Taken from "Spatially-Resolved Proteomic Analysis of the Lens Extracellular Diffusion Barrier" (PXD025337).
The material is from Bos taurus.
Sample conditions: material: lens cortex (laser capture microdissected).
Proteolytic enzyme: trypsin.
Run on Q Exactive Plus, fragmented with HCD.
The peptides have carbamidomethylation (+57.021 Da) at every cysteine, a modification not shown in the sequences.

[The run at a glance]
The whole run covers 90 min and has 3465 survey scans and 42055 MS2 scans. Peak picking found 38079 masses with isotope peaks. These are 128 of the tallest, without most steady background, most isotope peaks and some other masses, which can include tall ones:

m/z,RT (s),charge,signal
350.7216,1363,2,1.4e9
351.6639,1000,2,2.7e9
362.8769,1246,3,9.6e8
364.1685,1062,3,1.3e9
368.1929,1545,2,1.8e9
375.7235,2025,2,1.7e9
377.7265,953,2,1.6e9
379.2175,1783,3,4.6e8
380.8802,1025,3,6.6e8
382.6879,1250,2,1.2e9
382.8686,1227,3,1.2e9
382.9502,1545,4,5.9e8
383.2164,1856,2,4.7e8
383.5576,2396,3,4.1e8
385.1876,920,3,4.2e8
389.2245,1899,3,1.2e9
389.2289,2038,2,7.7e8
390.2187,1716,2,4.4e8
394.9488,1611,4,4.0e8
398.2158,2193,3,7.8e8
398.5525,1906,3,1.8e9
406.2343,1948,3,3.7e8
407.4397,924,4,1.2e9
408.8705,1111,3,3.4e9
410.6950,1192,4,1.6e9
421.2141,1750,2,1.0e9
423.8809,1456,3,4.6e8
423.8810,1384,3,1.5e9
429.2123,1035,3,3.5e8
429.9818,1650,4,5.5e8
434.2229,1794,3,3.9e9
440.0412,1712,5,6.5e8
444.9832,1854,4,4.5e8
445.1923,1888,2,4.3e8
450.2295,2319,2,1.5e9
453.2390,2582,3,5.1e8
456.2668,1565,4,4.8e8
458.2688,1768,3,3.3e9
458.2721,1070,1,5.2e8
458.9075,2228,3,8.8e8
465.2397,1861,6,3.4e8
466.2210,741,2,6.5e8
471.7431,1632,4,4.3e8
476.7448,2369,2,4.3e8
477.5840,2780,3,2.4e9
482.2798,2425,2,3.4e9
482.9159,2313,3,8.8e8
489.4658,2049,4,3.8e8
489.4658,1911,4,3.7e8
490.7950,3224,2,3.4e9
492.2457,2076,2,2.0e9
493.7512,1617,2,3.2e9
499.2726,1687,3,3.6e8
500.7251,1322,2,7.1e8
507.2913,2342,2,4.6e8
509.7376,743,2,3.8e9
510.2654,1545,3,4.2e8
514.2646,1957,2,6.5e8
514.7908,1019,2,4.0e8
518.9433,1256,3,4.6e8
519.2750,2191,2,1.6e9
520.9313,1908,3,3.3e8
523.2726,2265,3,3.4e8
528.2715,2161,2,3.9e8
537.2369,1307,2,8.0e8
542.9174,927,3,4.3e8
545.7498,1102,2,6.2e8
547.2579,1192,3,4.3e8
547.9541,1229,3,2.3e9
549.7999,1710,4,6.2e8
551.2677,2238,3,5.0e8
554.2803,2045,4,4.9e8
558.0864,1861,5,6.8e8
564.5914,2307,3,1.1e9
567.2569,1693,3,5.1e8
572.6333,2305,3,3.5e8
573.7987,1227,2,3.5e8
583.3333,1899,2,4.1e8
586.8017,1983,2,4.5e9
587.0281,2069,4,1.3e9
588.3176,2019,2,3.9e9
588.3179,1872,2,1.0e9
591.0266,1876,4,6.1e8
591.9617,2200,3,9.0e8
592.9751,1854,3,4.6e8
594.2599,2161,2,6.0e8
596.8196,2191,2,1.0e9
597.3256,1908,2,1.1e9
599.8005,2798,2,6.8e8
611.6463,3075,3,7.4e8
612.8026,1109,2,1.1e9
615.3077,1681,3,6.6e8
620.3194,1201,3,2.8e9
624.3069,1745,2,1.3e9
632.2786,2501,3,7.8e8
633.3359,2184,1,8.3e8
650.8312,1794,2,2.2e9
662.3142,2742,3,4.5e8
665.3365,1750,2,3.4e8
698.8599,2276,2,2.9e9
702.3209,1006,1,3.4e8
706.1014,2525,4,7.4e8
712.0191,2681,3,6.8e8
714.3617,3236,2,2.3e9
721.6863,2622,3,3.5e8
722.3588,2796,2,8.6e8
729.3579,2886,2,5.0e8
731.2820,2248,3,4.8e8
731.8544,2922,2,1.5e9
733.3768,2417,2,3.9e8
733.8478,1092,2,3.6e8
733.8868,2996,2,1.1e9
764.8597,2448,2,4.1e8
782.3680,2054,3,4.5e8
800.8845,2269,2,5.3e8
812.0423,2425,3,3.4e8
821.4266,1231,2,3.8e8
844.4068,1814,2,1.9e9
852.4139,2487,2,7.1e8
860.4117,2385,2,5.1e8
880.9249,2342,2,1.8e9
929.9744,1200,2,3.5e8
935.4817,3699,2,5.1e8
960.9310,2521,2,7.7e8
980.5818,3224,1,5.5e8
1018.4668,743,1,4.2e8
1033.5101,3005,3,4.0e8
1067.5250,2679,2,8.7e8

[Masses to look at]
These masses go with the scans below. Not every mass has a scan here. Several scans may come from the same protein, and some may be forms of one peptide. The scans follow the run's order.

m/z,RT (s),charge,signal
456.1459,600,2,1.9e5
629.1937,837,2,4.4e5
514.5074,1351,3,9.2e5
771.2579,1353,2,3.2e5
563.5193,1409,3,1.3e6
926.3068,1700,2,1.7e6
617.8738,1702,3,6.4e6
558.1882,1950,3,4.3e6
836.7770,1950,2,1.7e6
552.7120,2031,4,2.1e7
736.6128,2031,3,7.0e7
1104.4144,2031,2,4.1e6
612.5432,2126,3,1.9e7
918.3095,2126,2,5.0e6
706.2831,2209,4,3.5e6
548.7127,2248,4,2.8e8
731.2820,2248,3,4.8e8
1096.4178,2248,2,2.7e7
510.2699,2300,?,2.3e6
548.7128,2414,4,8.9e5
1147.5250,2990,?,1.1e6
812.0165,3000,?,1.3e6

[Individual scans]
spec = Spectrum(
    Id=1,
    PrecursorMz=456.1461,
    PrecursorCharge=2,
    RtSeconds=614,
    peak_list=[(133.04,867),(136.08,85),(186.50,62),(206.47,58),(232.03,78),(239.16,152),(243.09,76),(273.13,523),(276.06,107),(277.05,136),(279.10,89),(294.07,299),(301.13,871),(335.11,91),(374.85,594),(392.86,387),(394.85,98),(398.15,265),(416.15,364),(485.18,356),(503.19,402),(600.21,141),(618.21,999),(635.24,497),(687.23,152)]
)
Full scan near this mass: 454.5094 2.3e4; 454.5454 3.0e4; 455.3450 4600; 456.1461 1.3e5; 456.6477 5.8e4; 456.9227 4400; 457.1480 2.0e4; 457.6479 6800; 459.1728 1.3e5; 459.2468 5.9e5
Putative peptide: HYDSDCD
ID confidence: fairly confident
Could also be: -
Protein: Gamma-crystallin S (CRYGS, P06504)
Ions assigned:
| m/z | ion |
|---|---|
| 294.07 | y(2) |
| 301.13 | b(2) |
| 416.15 | b(3) |
| 503.19 | b(4) |
| 618.21 | b(5) |
| 276.06 | y(2)-H2O |
| 398.15 | b(3)-H2O |
| 485.18 | b(4)-H2O |
| 243.09 | b(4)-H2O++ |
| 600.21 | b(5)-H2O |
| 273.13 | a(2) |
| 133.04 | imm C(cam) |
| 136.08 | imm Y |

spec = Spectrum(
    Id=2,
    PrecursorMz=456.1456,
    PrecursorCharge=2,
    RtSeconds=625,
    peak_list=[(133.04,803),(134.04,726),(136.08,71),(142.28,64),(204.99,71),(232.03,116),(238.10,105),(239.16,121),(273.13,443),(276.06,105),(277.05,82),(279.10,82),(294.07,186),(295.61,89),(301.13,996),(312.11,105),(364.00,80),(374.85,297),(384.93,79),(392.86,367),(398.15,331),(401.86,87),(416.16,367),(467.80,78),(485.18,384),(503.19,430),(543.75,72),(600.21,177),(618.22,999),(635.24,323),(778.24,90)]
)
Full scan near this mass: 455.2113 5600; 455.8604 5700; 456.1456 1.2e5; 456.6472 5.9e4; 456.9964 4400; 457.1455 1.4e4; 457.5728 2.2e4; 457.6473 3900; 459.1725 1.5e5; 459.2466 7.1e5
Same precursor as scan 1 and at about the same time. The peaks in common include that scan's b(2), b(3), b(4), b(5) and y(2).
Putative peptide: HYDSDCD
ID confidence: confident
Could also be: -
Protein: Gamma-crystallin S (CRYGS, P06504)
Ions assigned:
| m/z | ion |
|---|---|
| 134.04 | y(1) |
| 294.07 | y(2) |
| 301.13 | b(2) |
| 416.16 | b(3) |
| 503.19 | b(4) |
| 618.22 | b(5) |
| 778.24 | b(6) |
| 276.06 | y(2)-H2O |
| 398.15 | b(3)-H2O |
| 485.18 | b(4)-H2O |
| 600.21 | b(5)-H2O |
| 273.13 | a(2) |
| 279.10 | int. YD |
| 133.04 | imm C(cam) |
| 136.08 | imm Y |

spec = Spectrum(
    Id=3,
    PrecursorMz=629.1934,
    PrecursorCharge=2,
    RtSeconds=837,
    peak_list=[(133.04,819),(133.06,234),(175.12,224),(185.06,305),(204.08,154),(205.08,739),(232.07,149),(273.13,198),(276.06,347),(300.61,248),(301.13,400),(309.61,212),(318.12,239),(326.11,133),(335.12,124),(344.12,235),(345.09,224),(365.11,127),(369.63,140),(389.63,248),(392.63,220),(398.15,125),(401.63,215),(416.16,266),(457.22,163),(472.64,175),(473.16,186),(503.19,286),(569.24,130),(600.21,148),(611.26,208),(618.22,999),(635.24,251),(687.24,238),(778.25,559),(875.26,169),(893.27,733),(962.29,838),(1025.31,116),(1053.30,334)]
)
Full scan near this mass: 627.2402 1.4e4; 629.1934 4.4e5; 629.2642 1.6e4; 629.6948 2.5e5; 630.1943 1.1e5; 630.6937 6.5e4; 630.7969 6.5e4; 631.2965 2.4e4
Relative to scan 1, the neutral mass is about 346.09 Da heavier. Recurring here: that scan's b(2), b(3), b(4) and b(5).
Putative peptide: HYDSDCDCAD
ID confidence: confident
Could also be: -
Protein: Gamma-crystallin S (CRYGS, P06504)
Ions assigned:
| m/z | ion |
|---|---|
| 205.08 | y(2) |
| 365.11 | y(3) |
| 301.13 | b(2) |
| 416.16 | b(3) |
| 503.19 | b(4) |
| 618.22 | b(5) |
| 309.61 | b(5)++ |
| 778.25 | b(6) |
| 389.63 | b(6)++ |
| 893.27 | b(7) |
| 1053.30 | b(8) |
| 398.15 | b(3)-H2O |
| 600.21 | b(5)-H2O |
| 300.61 | b(5)-H2O++ |
| 875.26 | b(7)-H2O |
| 273.13 | a(2) |
| 1025.31 | a(8) |
| 204.08 | int. CA-CO |
| 232.07 | int. CA |
| 276.06 | int. DC |
| 133.04 | imm C(cam) |

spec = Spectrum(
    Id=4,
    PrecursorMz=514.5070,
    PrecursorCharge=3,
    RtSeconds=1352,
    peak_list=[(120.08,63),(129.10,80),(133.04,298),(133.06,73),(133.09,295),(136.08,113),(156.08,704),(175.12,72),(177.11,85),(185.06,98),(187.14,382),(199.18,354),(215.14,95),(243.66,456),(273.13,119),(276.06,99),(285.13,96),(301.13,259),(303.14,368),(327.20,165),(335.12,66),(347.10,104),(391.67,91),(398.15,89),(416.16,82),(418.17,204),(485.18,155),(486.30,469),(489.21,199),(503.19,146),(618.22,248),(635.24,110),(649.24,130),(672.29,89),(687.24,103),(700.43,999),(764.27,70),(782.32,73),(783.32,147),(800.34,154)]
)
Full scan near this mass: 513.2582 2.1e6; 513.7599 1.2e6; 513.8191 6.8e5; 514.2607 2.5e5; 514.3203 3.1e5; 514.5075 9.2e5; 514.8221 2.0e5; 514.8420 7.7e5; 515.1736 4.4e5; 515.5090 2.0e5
Against scan 3, the neutral mass is about 284.13 Da heavier. Recurring here: that scan's b(2), b(3), b(4) and b(5). Shifted by that mass: scan 3's y(2) to 489.21 (y(4) here), y(3) to 649.24 (y(5) here).
Putative peptide: HYDSDCDCADFH
ID confidence: confident
Could also be: -
Protein: Gamma-crystallin S (CRYGS, P06504)
Ions assigned:
| m/z | ion |
|---|---|
| 156.08 | y(1) |
| 303.14 | y(2) |
| 418.17 | y(3) |
| 489.21 | y(4) |
| 649.24 | y(5) |
| 764.27 | y(6) |
| 301.13 | b(2) |
| 416.16 | b(3) |
| 503.19 | b(4) |
| 618.22 | b(5) |
| 285.13 | y(2)-H2O |
| 398.15 | b(3)-H2O |
| 485.18 | b(4)-H2O |
| 273.13 | a(2) |
| 347.10 | int. DCA |
| 120.08 | imm F |
| 133.04 | imm C(cam) |
| 136.08 | imm Y |

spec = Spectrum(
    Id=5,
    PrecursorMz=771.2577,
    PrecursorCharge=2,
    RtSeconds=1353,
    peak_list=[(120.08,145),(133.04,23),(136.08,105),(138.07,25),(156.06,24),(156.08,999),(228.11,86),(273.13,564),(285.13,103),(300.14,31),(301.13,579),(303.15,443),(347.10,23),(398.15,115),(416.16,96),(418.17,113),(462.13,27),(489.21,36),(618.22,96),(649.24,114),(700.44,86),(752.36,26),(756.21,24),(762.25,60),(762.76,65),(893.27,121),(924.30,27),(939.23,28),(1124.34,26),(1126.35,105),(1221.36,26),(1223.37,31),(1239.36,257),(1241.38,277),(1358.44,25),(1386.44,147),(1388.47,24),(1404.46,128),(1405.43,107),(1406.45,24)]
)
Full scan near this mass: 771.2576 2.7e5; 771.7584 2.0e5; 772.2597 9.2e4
The same neutral mass as scan 4, in a different charge state and at about the same time. Recurring here: scan 4's b(2), b(3), b(5), y(1), y(2), y(3), y(4) and y(5).
Putative peptide: HYDSDCDCADFH
ID confidence: confident
Could also be: -
Protein: Gamma-crystallin S (CRYGS, P06504)
Ions assigned:
| m/z | ion |
|---|---|
| 156.08 | y(1) |
| 303.15 | y(2) |
| 418.17 | y(3) |
| 489.21 | y(4) |
| 649.24 | y(5) |
| 924.30 | y(7) |
| 1126.35 | y(9) |
| 1241.38 | y(10) |
| 1404.46 | y(11) |
| 301.13 | b(2) |
| 416.16 | b(3) |
| 618.22 | b(5) |
| 893.27 | b(7) |
| 1124.34 | b(9) |
| 1239.36 | b(10) |
| 1386.44 | b(11) |
| 138.07 | y(1)-H2O |
| 285.13 | y(2)-H2O |
| 1223.37 | y(10)-H2O |
| 398.15 | b(3)-H2O |
| 1221.36 | b(10)-H2O |
| 273.13 | a(2) |
| 1358.44 | a(11) |
| 762.25 | p-H2O++ |
| 347.10 | int. DCA |
| 462.13 | int. DCAD |
| 120.08 | imm F |
| 133.04 | imm C(cam) |
| 136.08 | imm Y |
| 762.76 | p-H2O++ isotope |

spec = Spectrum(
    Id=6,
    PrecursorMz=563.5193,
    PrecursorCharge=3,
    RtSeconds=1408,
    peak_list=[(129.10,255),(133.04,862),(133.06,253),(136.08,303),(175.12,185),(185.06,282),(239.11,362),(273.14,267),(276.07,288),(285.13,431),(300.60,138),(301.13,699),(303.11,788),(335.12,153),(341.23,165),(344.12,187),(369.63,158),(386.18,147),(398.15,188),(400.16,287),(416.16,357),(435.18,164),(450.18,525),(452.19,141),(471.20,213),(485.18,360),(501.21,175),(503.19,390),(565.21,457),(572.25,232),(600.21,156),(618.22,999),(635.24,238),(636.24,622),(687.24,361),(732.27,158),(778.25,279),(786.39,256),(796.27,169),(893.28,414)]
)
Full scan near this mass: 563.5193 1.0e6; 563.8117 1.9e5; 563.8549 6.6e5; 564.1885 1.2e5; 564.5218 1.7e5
Against scan 5, this peptide measures about 147.04 Da heavier. Shared peaks include scan 5's b(2), b(3), b(5) and b(7). Moved by the same mass: scan 5's y(1) to 303.11 (y(2) here), y(2) to 450.18 (y(3) here), y(3) to 565.21 (y(4) here), y(4) to 636.24 (y(5) here), y(5) to 796.27 (y(6) here).
Putative peptide: HYDSDCDCADFHM[+15.9949]
ID confidence: leaning
Could also be: HYDSDCDCADFH[+15.9949]M (doubtful)
These differ only in where the modification sits.
Protein: Gamma-crystallin S (CRYGS, P06504)
Ions assigned for the first candidate:
| m/z | ion |
|---|---|
| 303.11 | y(2) |
| 450.18 | y(3) |
| 565.21 | y(4) |
| 636.24 | y(5) |
| 796.27 | y(6) |
| 301.13 | b(2) |
| 416.16 | b(3) |
| 503.19 | b(4) |
| 618.22 | b(5) |
| 778.25 | b(6) |
| 893.28 | b(7) |
| 239.11 | y(2)-CH4SO |
| 386.18 | y(3)-CH4SO |
| 501.21 | y(4)-CH4SO |
| 572.25 | y(5)-CH4SO |
| 398.15 | b(3)-H2O |
| 485.18 | b(4)-H2O |
| 600.21 | b(5)-H2O |
| 300.60 | b(5)-H2O++ |
| 273.14 | a(2) |
| 276.07 | int. DC |
| 285.13 | int. FH |
| 400.16 | int. DFH |
| 471.20 | int. ADFH |
| 133.04 | imm C(cam) |
| 136.08 | imm Y |

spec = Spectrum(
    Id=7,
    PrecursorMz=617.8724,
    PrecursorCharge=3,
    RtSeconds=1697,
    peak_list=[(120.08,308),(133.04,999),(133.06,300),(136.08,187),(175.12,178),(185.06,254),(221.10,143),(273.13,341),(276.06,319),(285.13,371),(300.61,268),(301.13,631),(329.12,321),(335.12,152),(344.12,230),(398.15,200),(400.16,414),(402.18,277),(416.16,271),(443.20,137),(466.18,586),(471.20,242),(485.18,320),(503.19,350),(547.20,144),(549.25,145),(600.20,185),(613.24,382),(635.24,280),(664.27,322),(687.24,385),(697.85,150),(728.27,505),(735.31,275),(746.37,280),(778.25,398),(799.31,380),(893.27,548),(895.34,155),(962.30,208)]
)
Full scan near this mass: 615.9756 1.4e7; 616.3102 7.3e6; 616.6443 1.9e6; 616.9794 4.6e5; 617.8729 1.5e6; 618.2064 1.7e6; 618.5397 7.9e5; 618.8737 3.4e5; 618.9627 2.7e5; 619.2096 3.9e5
Compared with scan 5, the neutral mass is about 310.09 Da heavier. The peaks in common include scan 5's b(2), b(3) and b(7). Moved by the same mass: scan 5's y(1) to 466.18 (y(3) here), y(2) to 613.24 (y(4) here), y(3) to 728.27 (y(5) here), y(4) to 799.31 (y(6) here).
Putative peptide: HYDSDCDCADFHM[+15.9949]Y
ID confidence: confident
Could also be: -
Protein: Gamma-crystallin S (CRYGS, P06504)
Ions assigned:
| m/z | ion |
|---|---|
| 329.12 | y(2) |
| 466.18 | y(3) |
| 613.24 | y(4) |
| 728.27 | y(5) |
| 799.31 | y(6) |
| 400.16 | y(6)++ |
| 301.13 | b(2) |
| 416.16 | b(3) |
| 503.19 | b(4) |
| 778.25 | b(6) |
| 893.27 | b(7) |
| 402.18 | y(3)-CH4SO |
| 549.25 | y(4)-CH4SO |
| 664.27 | y(5)-CH4SO |
| 735.31 | y(6)-CH4SO |
| 895.34 | y(7)-CH4SO |
| 398.15 | b(3)-H2O |
| 485.18 | b(4)-H2O |
| 600.20 | b(5)-H2O |
| 300.61 | b(5)-H2O++ |
| 273.13 | a(2) |
| 276.06 | int. DC |
| 285.13 | int. FH |
| 471.20 | int. ADFH |
| 547.20 | int. DFHM[+15.9949] |
| 120.08 | imm F |
| 133.04 | imm C(cam) |
| 136.08 | imm Y |

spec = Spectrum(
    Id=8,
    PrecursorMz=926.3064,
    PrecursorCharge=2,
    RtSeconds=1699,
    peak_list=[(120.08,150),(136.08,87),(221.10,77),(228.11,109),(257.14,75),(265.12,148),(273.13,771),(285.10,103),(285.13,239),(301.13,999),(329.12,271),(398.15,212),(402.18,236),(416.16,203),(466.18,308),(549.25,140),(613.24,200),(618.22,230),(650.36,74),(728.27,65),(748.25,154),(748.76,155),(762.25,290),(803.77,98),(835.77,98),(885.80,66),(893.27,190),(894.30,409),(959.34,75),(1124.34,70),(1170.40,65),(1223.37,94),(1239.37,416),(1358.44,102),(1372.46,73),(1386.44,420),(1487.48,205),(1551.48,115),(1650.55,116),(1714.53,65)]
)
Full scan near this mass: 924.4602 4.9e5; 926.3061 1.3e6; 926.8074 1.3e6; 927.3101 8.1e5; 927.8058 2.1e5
Same neutral mass as scan 7, in a different charge state and at about the same time. The peaks in common include that scan's b(2), b(3), b(7), y(2), y(3), y(4) and y(5).
Putative peptide: HYDSDCDCADFHM[+15.9949]Y
ID confidence: confident
Could also be: -
Protein: Gamma-crystallin S (CRYGS, P06504)
Ions assigned:
| m/z | ion |
|---|---|
| 329.12 | y(2) |
| 466.18 | y(3) |
| 613.24 | y(4) |
| 728.27 | y(5) |
| 959.34 | y(7) |
| 1551.48 | y(12) |
| 1714.53 | y(13) |
| 301.13 | b(2) |
| 416.16 | b(3) |
| 618.22 | b(5) |
| 893.27 | b(7) |
| 1124.34 | b(9) |
| 1239.37 | b(10) |
| 1386.44 | b(11) |
| 762.25 | b(12)++ |
| 835.77 | b(13)++ |
| 265.12 | y(2)-CH4SO |
| 402.18 | y(3)-CH4SO |
| 549.25 | y(4)-CH4SO |
| 1170.40 | y(9)-CH4SO |
| 1372.46 | y(11)-CH4SO |
| 1487.48 | y(12)-CH4SO |
| 1650.55 | y(13)-CH4SO |
| 398.15 | b(3)-H2O |
| 273.13 | a(2) |
| 1358.44 | a(11) |
| 894.30 | p-CH4SO++ |
| 257.14 | int. FH-CO |
| 285.10 | int. HM[+15.9949] |
| 285.13 | int. FH |
| 120.08 | imm F |
| 136.08 | imm Y |

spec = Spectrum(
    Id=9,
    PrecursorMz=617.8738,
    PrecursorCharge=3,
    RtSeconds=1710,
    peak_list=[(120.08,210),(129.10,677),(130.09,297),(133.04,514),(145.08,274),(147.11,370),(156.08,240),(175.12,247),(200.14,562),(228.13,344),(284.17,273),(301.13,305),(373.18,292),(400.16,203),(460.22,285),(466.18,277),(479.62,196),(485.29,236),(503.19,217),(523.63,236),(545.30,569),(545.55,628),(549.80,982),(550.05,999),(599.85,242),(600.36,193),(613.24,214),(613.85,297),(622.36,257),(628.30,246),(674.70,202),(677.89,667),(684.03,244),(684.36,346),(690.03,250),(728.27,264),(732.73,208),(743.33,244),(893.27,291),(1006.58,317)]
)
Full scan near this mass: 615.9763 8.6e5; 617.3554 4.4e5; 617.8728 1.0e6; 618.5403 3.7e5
The same neutral mass as scan 8, in a different charge state and at about the same time. Recurring here: scan 8's b(2), b(7), y(3), y(4) and y(5).
Putative peptide: HYDSDCDCADFHM[+15.9949]Y
ID confidence: leaning
Could also be: HYDSDCDCADFH[+15.9949]MY (doubtful)
These differ only in where the modification sits.
Protein: Gamma-crystallin S (CRYGS, P06504)
Ions assigned for the first candidate:
| m/z | ion |
|---|---|
| 466.18 | y(3) |
| 613.24 | y(4) |
| 728.27 | y(5) |
| 400.16 | y(6)++ |
| 301.13 | b(2) |
| 503.19 | b(4) |
| 893.27 | b(7) |
| 120.08 | imm F |
| 133.04 | imm C(cam) |

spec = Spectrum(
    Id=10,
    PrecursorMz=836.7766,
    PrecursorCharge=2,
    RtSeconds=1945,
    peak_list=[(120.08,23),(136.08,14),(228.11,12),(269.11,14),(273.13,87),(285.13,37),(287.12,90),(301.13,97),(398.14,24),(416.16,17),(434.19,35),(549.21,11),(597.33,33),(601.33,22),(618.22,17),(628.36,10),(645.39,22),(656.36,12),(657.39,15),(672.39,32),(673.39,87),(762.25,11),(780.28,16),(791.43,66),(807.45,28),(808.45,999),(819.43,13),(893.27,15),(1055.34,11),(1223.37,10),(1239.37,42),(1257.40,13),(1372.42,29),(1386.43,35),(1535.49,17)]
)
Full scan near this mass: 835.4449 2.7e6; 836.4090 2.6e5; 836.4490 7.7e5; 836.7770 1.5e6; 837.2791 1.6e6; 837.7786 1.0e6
Against scan 5, the neutral mass is about 131.04 Da heavier. The peaks in common include that scan's b(2), b(3), b(5), b(7), b(10) and b(11). Shifted by that mass: that scan's y(1) to 287.12 (y(2) here), y(2) to 434.19 (y(3) here), y(3) to 549.21 (y(4) here), y(5) to 780.28 (y(6) here), y(7) to 1055.34 (y(8) here).
Putative peptide: HYDSDCDCADFHM
ID confidence: confident
Could also be: -
Protein: Gamma-crystallin S (CRYGS, P06504)
Ions assigned:
| m/z | ion |
|---|---|
| 287.12 | y(2) |
| 434.19 | y(3) |
| 549.21 | y(4) |
| 780.28 | y(6) |
| 1055.34 | y(8) |
| 1257.40 | y(10) |
| 1372.42 | y(11) |
| 1535.49 | y(12) |
| 301.13 | b(2) |
| 416.16 | b(3) |
| 618.22 | b(5) |
| 893.27 | b(7) |
| 1239.37 | b(10) |
| 1386.43 | b(11) |
| 762.25 | b(12)++ |
| 269.11 | y(2)-H2O |
| 398.14 | b(3)-H2O |
| 273.13 | a(2) |
| 120.08 | imm F |
| 136.08 | imm Y |

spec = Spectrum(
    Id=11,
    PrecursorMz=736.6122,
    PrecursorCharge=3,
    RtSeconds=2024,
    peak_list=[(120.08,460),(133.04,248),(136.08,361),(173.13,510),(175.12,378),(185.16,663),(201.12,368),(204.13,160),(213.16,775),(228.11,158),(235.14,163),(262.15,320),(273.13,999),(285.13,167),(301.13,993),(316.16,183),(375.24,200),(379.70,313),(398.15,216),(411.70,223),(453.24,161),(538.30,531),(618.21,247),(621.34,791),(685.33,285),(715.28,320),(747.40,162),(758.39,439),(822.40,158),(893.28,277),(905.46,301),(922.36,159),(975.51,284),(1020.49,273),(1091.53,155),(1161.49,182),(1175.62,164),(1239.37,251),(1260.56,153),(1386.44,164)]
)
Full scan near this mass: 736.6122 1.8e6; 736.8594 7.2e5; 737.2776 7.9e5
Against scan 8, this peptide measures about 356.22 Da heavier. Recurring here: scan 8's b(2), b(5), b(7), b(10) and b(11). Moved by the same mass: that scan's y(2) to 685.33 (y(5) here), y(3) to 822.40 (y(6) here).
Putative peptide: HYDSDCDCADFHM[+15.9949]YLSR
ID confidence: confident
Could also be: -
Protein: Gamma-crystallin S (CRYGS, P06504)
Ions assigned:
| m/z | ion |
|---|---|
| 175.12 | y(1) |
| 262.15 | y(2) |
| 375.24 | y(3) |
| 538.30 | y(4) |
| 685.33 | y(5) |
| 822.40 | y(6) |
| 411.70 | y(6)++ |
| 301.13 | b(2) |
| 618.21 | b(5) |
| 893.28 | b(7) |
| 1239.37 | b(10) |
| 1386.44 | b(11) |
| 621.34 | y(5)-CH4SO |
| 758.39 | y(6)-CH4SO |
| 379.70 | y(6)-CH4SO++ |
| 905.46 | y(7)-CH4SO |
| 1020.49 | y(8)-CH4SO |
| 1091.53 | y(9)-CH4SO |
| 398.15 | b(3)-H2O |
| 273.13 | a(2) |
| 715.28 | p-CH4SO+++ |
| 173.13 | int. LS-CO |
| 201.12 | int. LS |
| 285.13 | int. FH |
| 120.08 | imm F |
| 133.04 | imm C(cam) |
| 136.08 | imm Y |

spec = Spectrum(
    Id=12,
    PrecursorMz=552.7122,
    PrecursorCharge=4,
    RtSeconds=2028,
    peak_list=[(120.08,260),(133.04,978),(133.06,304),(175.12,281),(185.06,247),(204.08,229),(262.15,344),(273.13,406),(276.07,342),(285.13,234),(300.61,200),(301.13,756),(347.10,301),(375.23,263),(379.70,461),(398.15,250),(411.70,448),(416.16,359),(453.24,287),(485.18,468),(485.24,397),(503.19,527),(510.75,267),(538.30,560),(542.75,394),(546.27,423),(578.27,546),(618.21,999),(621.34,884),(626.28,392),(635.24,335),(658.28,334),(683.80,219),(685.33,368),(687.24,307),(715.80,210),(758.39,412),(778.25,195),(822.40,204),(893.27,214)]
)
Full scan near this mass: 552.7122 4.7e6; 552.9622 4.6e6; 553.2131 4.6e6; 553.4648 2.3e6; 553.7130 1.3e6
Same neutral mass as scan 11, in a different charge state and at about the same time. Recurring here: scan 11's b(7), y(1), y(2), y(3), y(4), y(5), y(6) and y(6)++.
Putative peptide: HYDSDCDCADFHM[+15.9949]YLSR
ID confidence: confident
Could also be: -
Protein: Gamma-crystallin S (CRYGS, P06504)
Ions assigned:
| m/z | ion |
|---|---|
| 175.12 | y(1) |
| 262.15 | y(2) |
| 375.23 | y(3) |
| 538.30 | y(4) |
| 685.33 | y(5) |
| 822.40 | y(6) |
| 411.70 | y(6)++ |
| 485.24 | y(7)++ |
| 542.75 | y(8)++ |
| 578.27 | y(9)++ |
| 658.28 | y(10)++ |
| 715.80 | y(11)++ |
| 301.13 | b(2) |
| 416.16 | b(3) |
| 503.19 | b(4) |
| 618.21 | b(5) |
| 778.25 | b(6) |
| 893.27 | b(7) |
| 621.34 | y(5)-CH4SO |
| 758.39 | y(6)-CH4SO |
| 379.70 | y(6)-CH4SO++ |
| 453.24 | y(7)-CH4SO++ |
| 510.75 | y(8)-CH4SO++ |
| 546.27 | y(9)-CH4SO++ |
| 626.28 | y(10)-CH4SO++ |
| 683.80 | y(11)-CH4SO++ |
| 398.15 | b(3)-H2O |
| 485.18 | b(4)-H2O |
| 300.61 | b(5)-H2O++ |
| 273.13 | a(2) |
| 276.07 | int. DC |
| 285.13 | int. FH |
| 347.10 | int. DCA |
| 120.08 | imm F |
| 133.04 | imm C(cam) |

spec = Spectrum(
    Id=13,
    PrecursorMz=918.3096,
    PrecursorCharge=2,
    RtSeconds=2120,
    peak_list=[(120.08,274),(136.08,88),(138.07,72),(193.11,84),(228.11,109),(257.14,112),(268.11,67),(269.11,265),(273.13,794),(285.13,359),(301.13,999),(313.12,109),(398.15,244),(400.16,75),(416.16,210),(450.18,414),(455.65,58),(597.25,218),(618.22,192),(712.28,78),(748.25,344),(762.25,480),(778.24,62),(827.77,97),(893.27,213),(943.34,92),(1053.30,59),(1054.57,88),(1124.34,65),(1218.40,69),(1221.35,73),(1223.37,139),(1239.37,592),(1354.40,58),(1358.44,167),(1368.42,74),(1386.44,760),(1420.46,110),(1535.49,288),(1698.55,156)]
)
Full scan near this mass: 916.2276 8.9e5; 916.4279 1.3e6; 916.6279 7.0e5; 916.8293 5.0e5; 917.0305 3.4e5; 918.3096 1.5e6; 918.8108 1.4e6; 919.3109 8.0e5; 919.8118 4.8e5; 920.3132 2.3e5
Against scan 7, the neutral mass is about 15.99 Da lighter. Shared peaks include scan 7's b(2), b(6) and b(7). Shifted by that mass: scan 7's y(2) to 313.12, y(3) to 450.18, y(4) to 597.25, y(5) to 712.28.
Putative peptide: HYDSDCDCADFHMY
ID confidence: confident
Could also be: -
Protein: Gamma-crystallin S (CRYGS, P06504)
Ions assigned:
| m/z | ion |
|---|---|
| 313.12 | y(2) |
| 450.18 | y(3) |
| 597.25 | y(4) |
| 712.28 | y(5) |
| 943.34 | y(7) |
| 1218.40 | y(9) |
| 1420.46 | y(11) |
| 1535.49 | y(12) |
| 1698.55 | y(13) |
| 301.13 | b(2) |
| 618.22 | b(5) |
| 778.24 | b(6) |
| 893.27 | b(7) |
| 1053.30 | b(8) |
| 1124.34 | b(9) |
| 1239.37 | b(10) |
| 1386.44 | b(11) |
| 762.25 | b(12)++ |
| 827.77 | b(13)++ |
| 398.15 | b(3)-H2O |
| 1221.35 | b(10)-H2O |
| 1368.42 | b(11)-H2O |
| 273.13 | a(2) |
| 1358.44 | a(11) |
| 257.14 | int. FH-CO |
| 269.11 | int. HM |
| 285.13 | int. FH |
| 400.16 | int. DFH |
| 120.08 | imm F |
| 136.08 | imm Y |

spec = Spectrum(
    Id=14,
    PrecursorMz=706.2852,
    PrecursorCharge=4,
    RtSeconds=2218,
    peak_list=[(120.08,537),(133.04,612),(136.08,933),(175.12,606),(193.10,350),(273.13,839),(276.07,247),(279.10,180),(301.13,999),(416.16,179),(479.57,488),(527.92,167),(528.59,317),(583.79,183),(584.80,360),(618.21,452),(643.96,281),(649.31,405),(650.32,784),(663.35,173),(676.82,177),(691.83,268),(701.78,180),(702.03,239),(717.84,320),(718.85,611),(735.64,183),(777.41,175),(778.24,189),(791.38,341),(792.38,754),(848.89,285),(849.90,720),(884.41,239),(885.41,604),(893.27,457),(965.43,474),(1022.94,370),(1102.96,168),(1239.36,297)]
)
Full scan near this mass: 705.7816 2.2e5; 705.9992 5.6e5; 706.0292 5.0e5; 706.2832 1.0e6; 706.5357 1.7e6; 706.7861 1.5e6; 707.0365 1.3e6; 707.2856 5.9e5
Relative to scan 13, this peptide measures about 986.51 Da heavier. Shared peaks include scan 13's b(2), b(5), b(6), b(7) and b(10).
Putative peptide: HYDSDCDCADFHMYLSRCNSIR
ID confidence: confident
Could also be: -
Protein: Gamma-crystallin S (CRYGS, P06504)
Ions assigned:
| m/z | ion |
|---|---|
| 175.12 | y(1) |
| 649.31 | y(5) |
| 584.80 | y(9)++ |
| 650.32 | y(10)++ |
| 718.85 | y(11)++ |
| 479.57 | y(11)+++ |
| 792.38 | y(12)++ |
| 528.59 | y(12)+++ |
| 849.90 | y(13)++ |
| 885.41 | y(14)++ |
| 965.43 | y(15)++ |
| 643.96 | y(15)+++ |
| 1022.94 | y(16)++ |
| 1102.96 | y(17)++ |
| 735.64 | y(17)+++ |
| 301.13 | b(2) |
| 416.16 | b(3) |
| 618.21 | b(5) |
| 778.24 | b(6) |
| 893.27 | b(7) |
| 1239.36 | b(10) |
| 273.13 | a(2) |
| 701.78 | p-H2O++++ |
| 702.03 | p-NH3++++ |
| 276.07 | int. DC |
| 279.10 | int. YD |
| 120.08 | imm F |
| 133.04 | imm C(cam) |
| 136.08 | imm Y |

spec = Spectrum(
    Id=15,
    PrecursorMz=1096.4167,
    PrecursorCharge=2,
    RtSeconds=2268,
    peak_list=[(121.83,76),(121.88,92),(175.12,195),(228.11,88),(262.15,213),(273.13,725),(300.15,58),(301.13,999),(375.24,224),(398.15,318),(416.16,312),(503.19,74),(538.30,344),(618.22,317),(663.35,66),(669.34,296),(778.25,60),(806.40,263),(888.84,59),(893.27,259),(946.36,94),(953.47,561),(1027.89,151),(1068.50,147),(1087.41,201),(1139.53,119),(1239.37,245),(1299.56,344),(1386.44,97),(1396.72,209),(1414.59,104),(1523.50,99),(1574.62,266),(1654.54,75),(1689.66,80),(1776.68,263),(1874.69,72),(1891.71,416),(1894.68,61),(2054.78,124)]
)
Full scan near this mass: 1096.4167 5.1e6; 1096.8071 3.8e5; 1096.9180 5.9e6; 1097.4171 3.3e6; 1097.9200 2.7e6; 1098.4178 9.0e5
Against scan 11, this peptide measures about 16.00 Da lighter. The peaks in common include that scan's b(5), b(7), b(10), b(11), y(1), y(2), y(3) and y(4). Shifted by that mass: scan 11's y(5) to 669.34, y(6) to 806.40.
Putative peptide: HYDSDCDCADFHMYLSR
ID confidence: confident
Could also be: -
Protein: Gamma-crystallin S (CRYGS, P06504)
Ions assigned:
| m/z | ion |
|---|---|
| 175.12 | y(1) |
| 262.15 | y(2) |
| 375.24 | y(3) |
| 538.30 | y(4) |
| 669.34 | y(5) |
| 806.40 | y(6) |
| 953.47 | y(7) |
| 1068.50 | y(8) |
| 1139.53 | y(9) |
| 1299.56 | y(10) |
| 1414.59 | y(11) |
| 1574.62 | y(12) |
| 1689.66 | y(13) |
| 1776.68 | y(14) |
| 888.84 | y(14)++ |
| 1891.71 | y(15) |
| 946.36 | y(15)++ |
| 2054.78 | y(16) |
| 1027.89 | y(16)++ |
| 301.13 | b(2) |
| 416.16 | b(3) |
| 503.19 | b(4) |
| 618.22 | b(5) |
| 778.25 | b(6) |
| 893.27 | b(7) |
| 1239.37 | b(10) |
| 1386.44 | b(11) |
| 1523.50 | b(12) |
| 1654.54 | b(13) |
| 1874.69 | y(15)-NH3 |
| 398.15 | b(3)-H2O |
| 273.13 | a(2) |
| 1087.41 | p-H2O++ |

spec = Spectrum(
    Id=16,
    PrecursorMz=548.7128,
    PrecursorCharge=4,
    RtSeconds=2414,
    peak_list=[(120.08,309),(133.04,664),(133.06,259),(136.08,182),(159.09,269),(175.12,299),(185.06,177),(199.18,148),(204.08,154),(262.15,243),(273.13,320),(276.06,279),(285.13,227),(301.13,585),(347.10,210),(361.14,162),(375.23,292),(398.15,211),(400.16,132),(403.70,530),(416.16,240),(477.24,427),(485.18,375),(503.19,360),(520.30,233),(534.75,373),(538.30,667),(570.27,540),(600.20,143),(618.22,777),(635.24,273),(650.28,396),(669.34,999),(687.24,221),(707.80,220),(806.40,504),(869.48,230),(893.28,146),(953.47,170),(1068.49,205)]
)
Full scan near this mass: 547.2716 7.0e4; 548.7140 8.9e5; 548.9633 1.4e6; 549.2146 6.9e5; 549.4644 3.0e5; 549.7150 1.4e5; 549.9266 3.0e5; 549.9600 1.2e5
Same neutral mass as scan 15, at another charge, but 2 min later. Recurring here: that scan's y(1), y(2), y(3), y(4), y(5), y(6), y(7) and y(8).
Putative peptide: HYDSDCDCADFHMYLSR
ID confidence: confident
Could also be: -
Protein: Gamma-crystallin S (CRYGS, P06504)
Ions assigned:
| m/z | ion |
|---|---|
| 175.12 | y(1) |
| 262.15 | y(2) |
| 375.23 | y(3) |
| 538.30 | y(4) |
| 669.34 | y(5) |
| 806.40 | y(6) |
| 403.70 | y(6)++ |
| 953.47 | y(7) |
| 477.24 | y(7)++ |
| 1068.49 | y(8) |
| 534.75 | y(8)++ |
| 570.27 | y(9)++ |
| 650.28 | y(10)++ |
| 707.80 | y(11)++ |
| 301.13 | b(2) |
| 416.16 | b(3) |
| 503.19 | b(4) |
| 618.22 | b(5) |
| 893.28 | b(7) |
| 398.15 | b(3)-H2O |
| 485.18 | b(4)-H2O |
| 600.20 | b(5)-H2O |
| 273.13 | a(2) |
| 276.06 | int. DC |
| 285.13 | int. FH |
| 347.10 | int. DCA |
| 400.16 | int. DFH |
| 120.08 | imm F |
| 133.04 | imm C(cam) |
| 136.08 | imm Y |

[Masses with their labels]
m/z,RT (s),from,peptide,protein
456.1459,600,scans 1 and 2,HYDSDCD,CRYGS
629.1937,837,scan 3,HYDSDCDCAD,CRYGS
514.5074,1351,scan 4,HYDSDCDCADFH,CRYGS
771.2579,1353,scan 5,HYDSDCDCADFH,CRYGS
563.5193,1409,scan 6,HYDSDCDCADFHM[+15.9949] (site uncertain),CRYGS
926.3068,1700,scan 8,HYDSDCDCADFHM[+15.9949]Y,CRYGS
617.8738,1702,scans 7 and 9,HYDSDCDCADFHM[+15.9949]Y,CRYGS
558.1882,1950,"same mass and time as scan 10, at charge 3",HYDSDCDCADFHM,CRYGS
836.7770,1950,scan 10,HYDSDCDCADFHM,CRYGS
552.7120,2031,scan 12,HYDSDCDCADFHM[+15.9949]YLSR,CRYGS
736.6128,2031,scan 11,HYDSDCDCADFHM[+15.9949]YLSR,CRYGS
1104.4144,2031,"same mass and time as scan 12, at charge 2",HYDSDCDCADFHM[+15.9949]YLSR,CRYGS
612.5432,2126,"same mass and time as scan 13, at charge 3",HYDSDCDCADFHMY,CRYGS
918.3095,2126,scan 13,HYDSDCDCADFHMY,CRYGS
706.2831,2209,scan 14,HYDSDCDCADFHMYLSRCNSIR,CRYGS
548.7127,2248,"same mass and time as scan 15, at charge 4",HYDSDCDCADFHMYLSR,CRYGS
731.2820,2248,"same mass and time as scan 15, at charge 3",HYDSDCDCADFHMYLSR,CRYGS
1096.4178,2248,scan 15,HYDSDCDCADFHMYLSR,CRYGS
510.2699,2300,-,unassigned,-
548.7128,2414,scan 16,HYDSDCDCADFHMYLSR,CRYGS
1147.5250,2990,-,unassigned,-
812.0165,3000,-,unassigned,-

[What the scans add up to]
- Scans 1, 2, 3, 4, 5, 6, 7, 8, 9, 10, 11, 12, 13, 14, 15 and 16: 7 peptides of Gamma-crystallin S (CRYGS, P06504). These scans cover residues 20-41 of its 178 residues.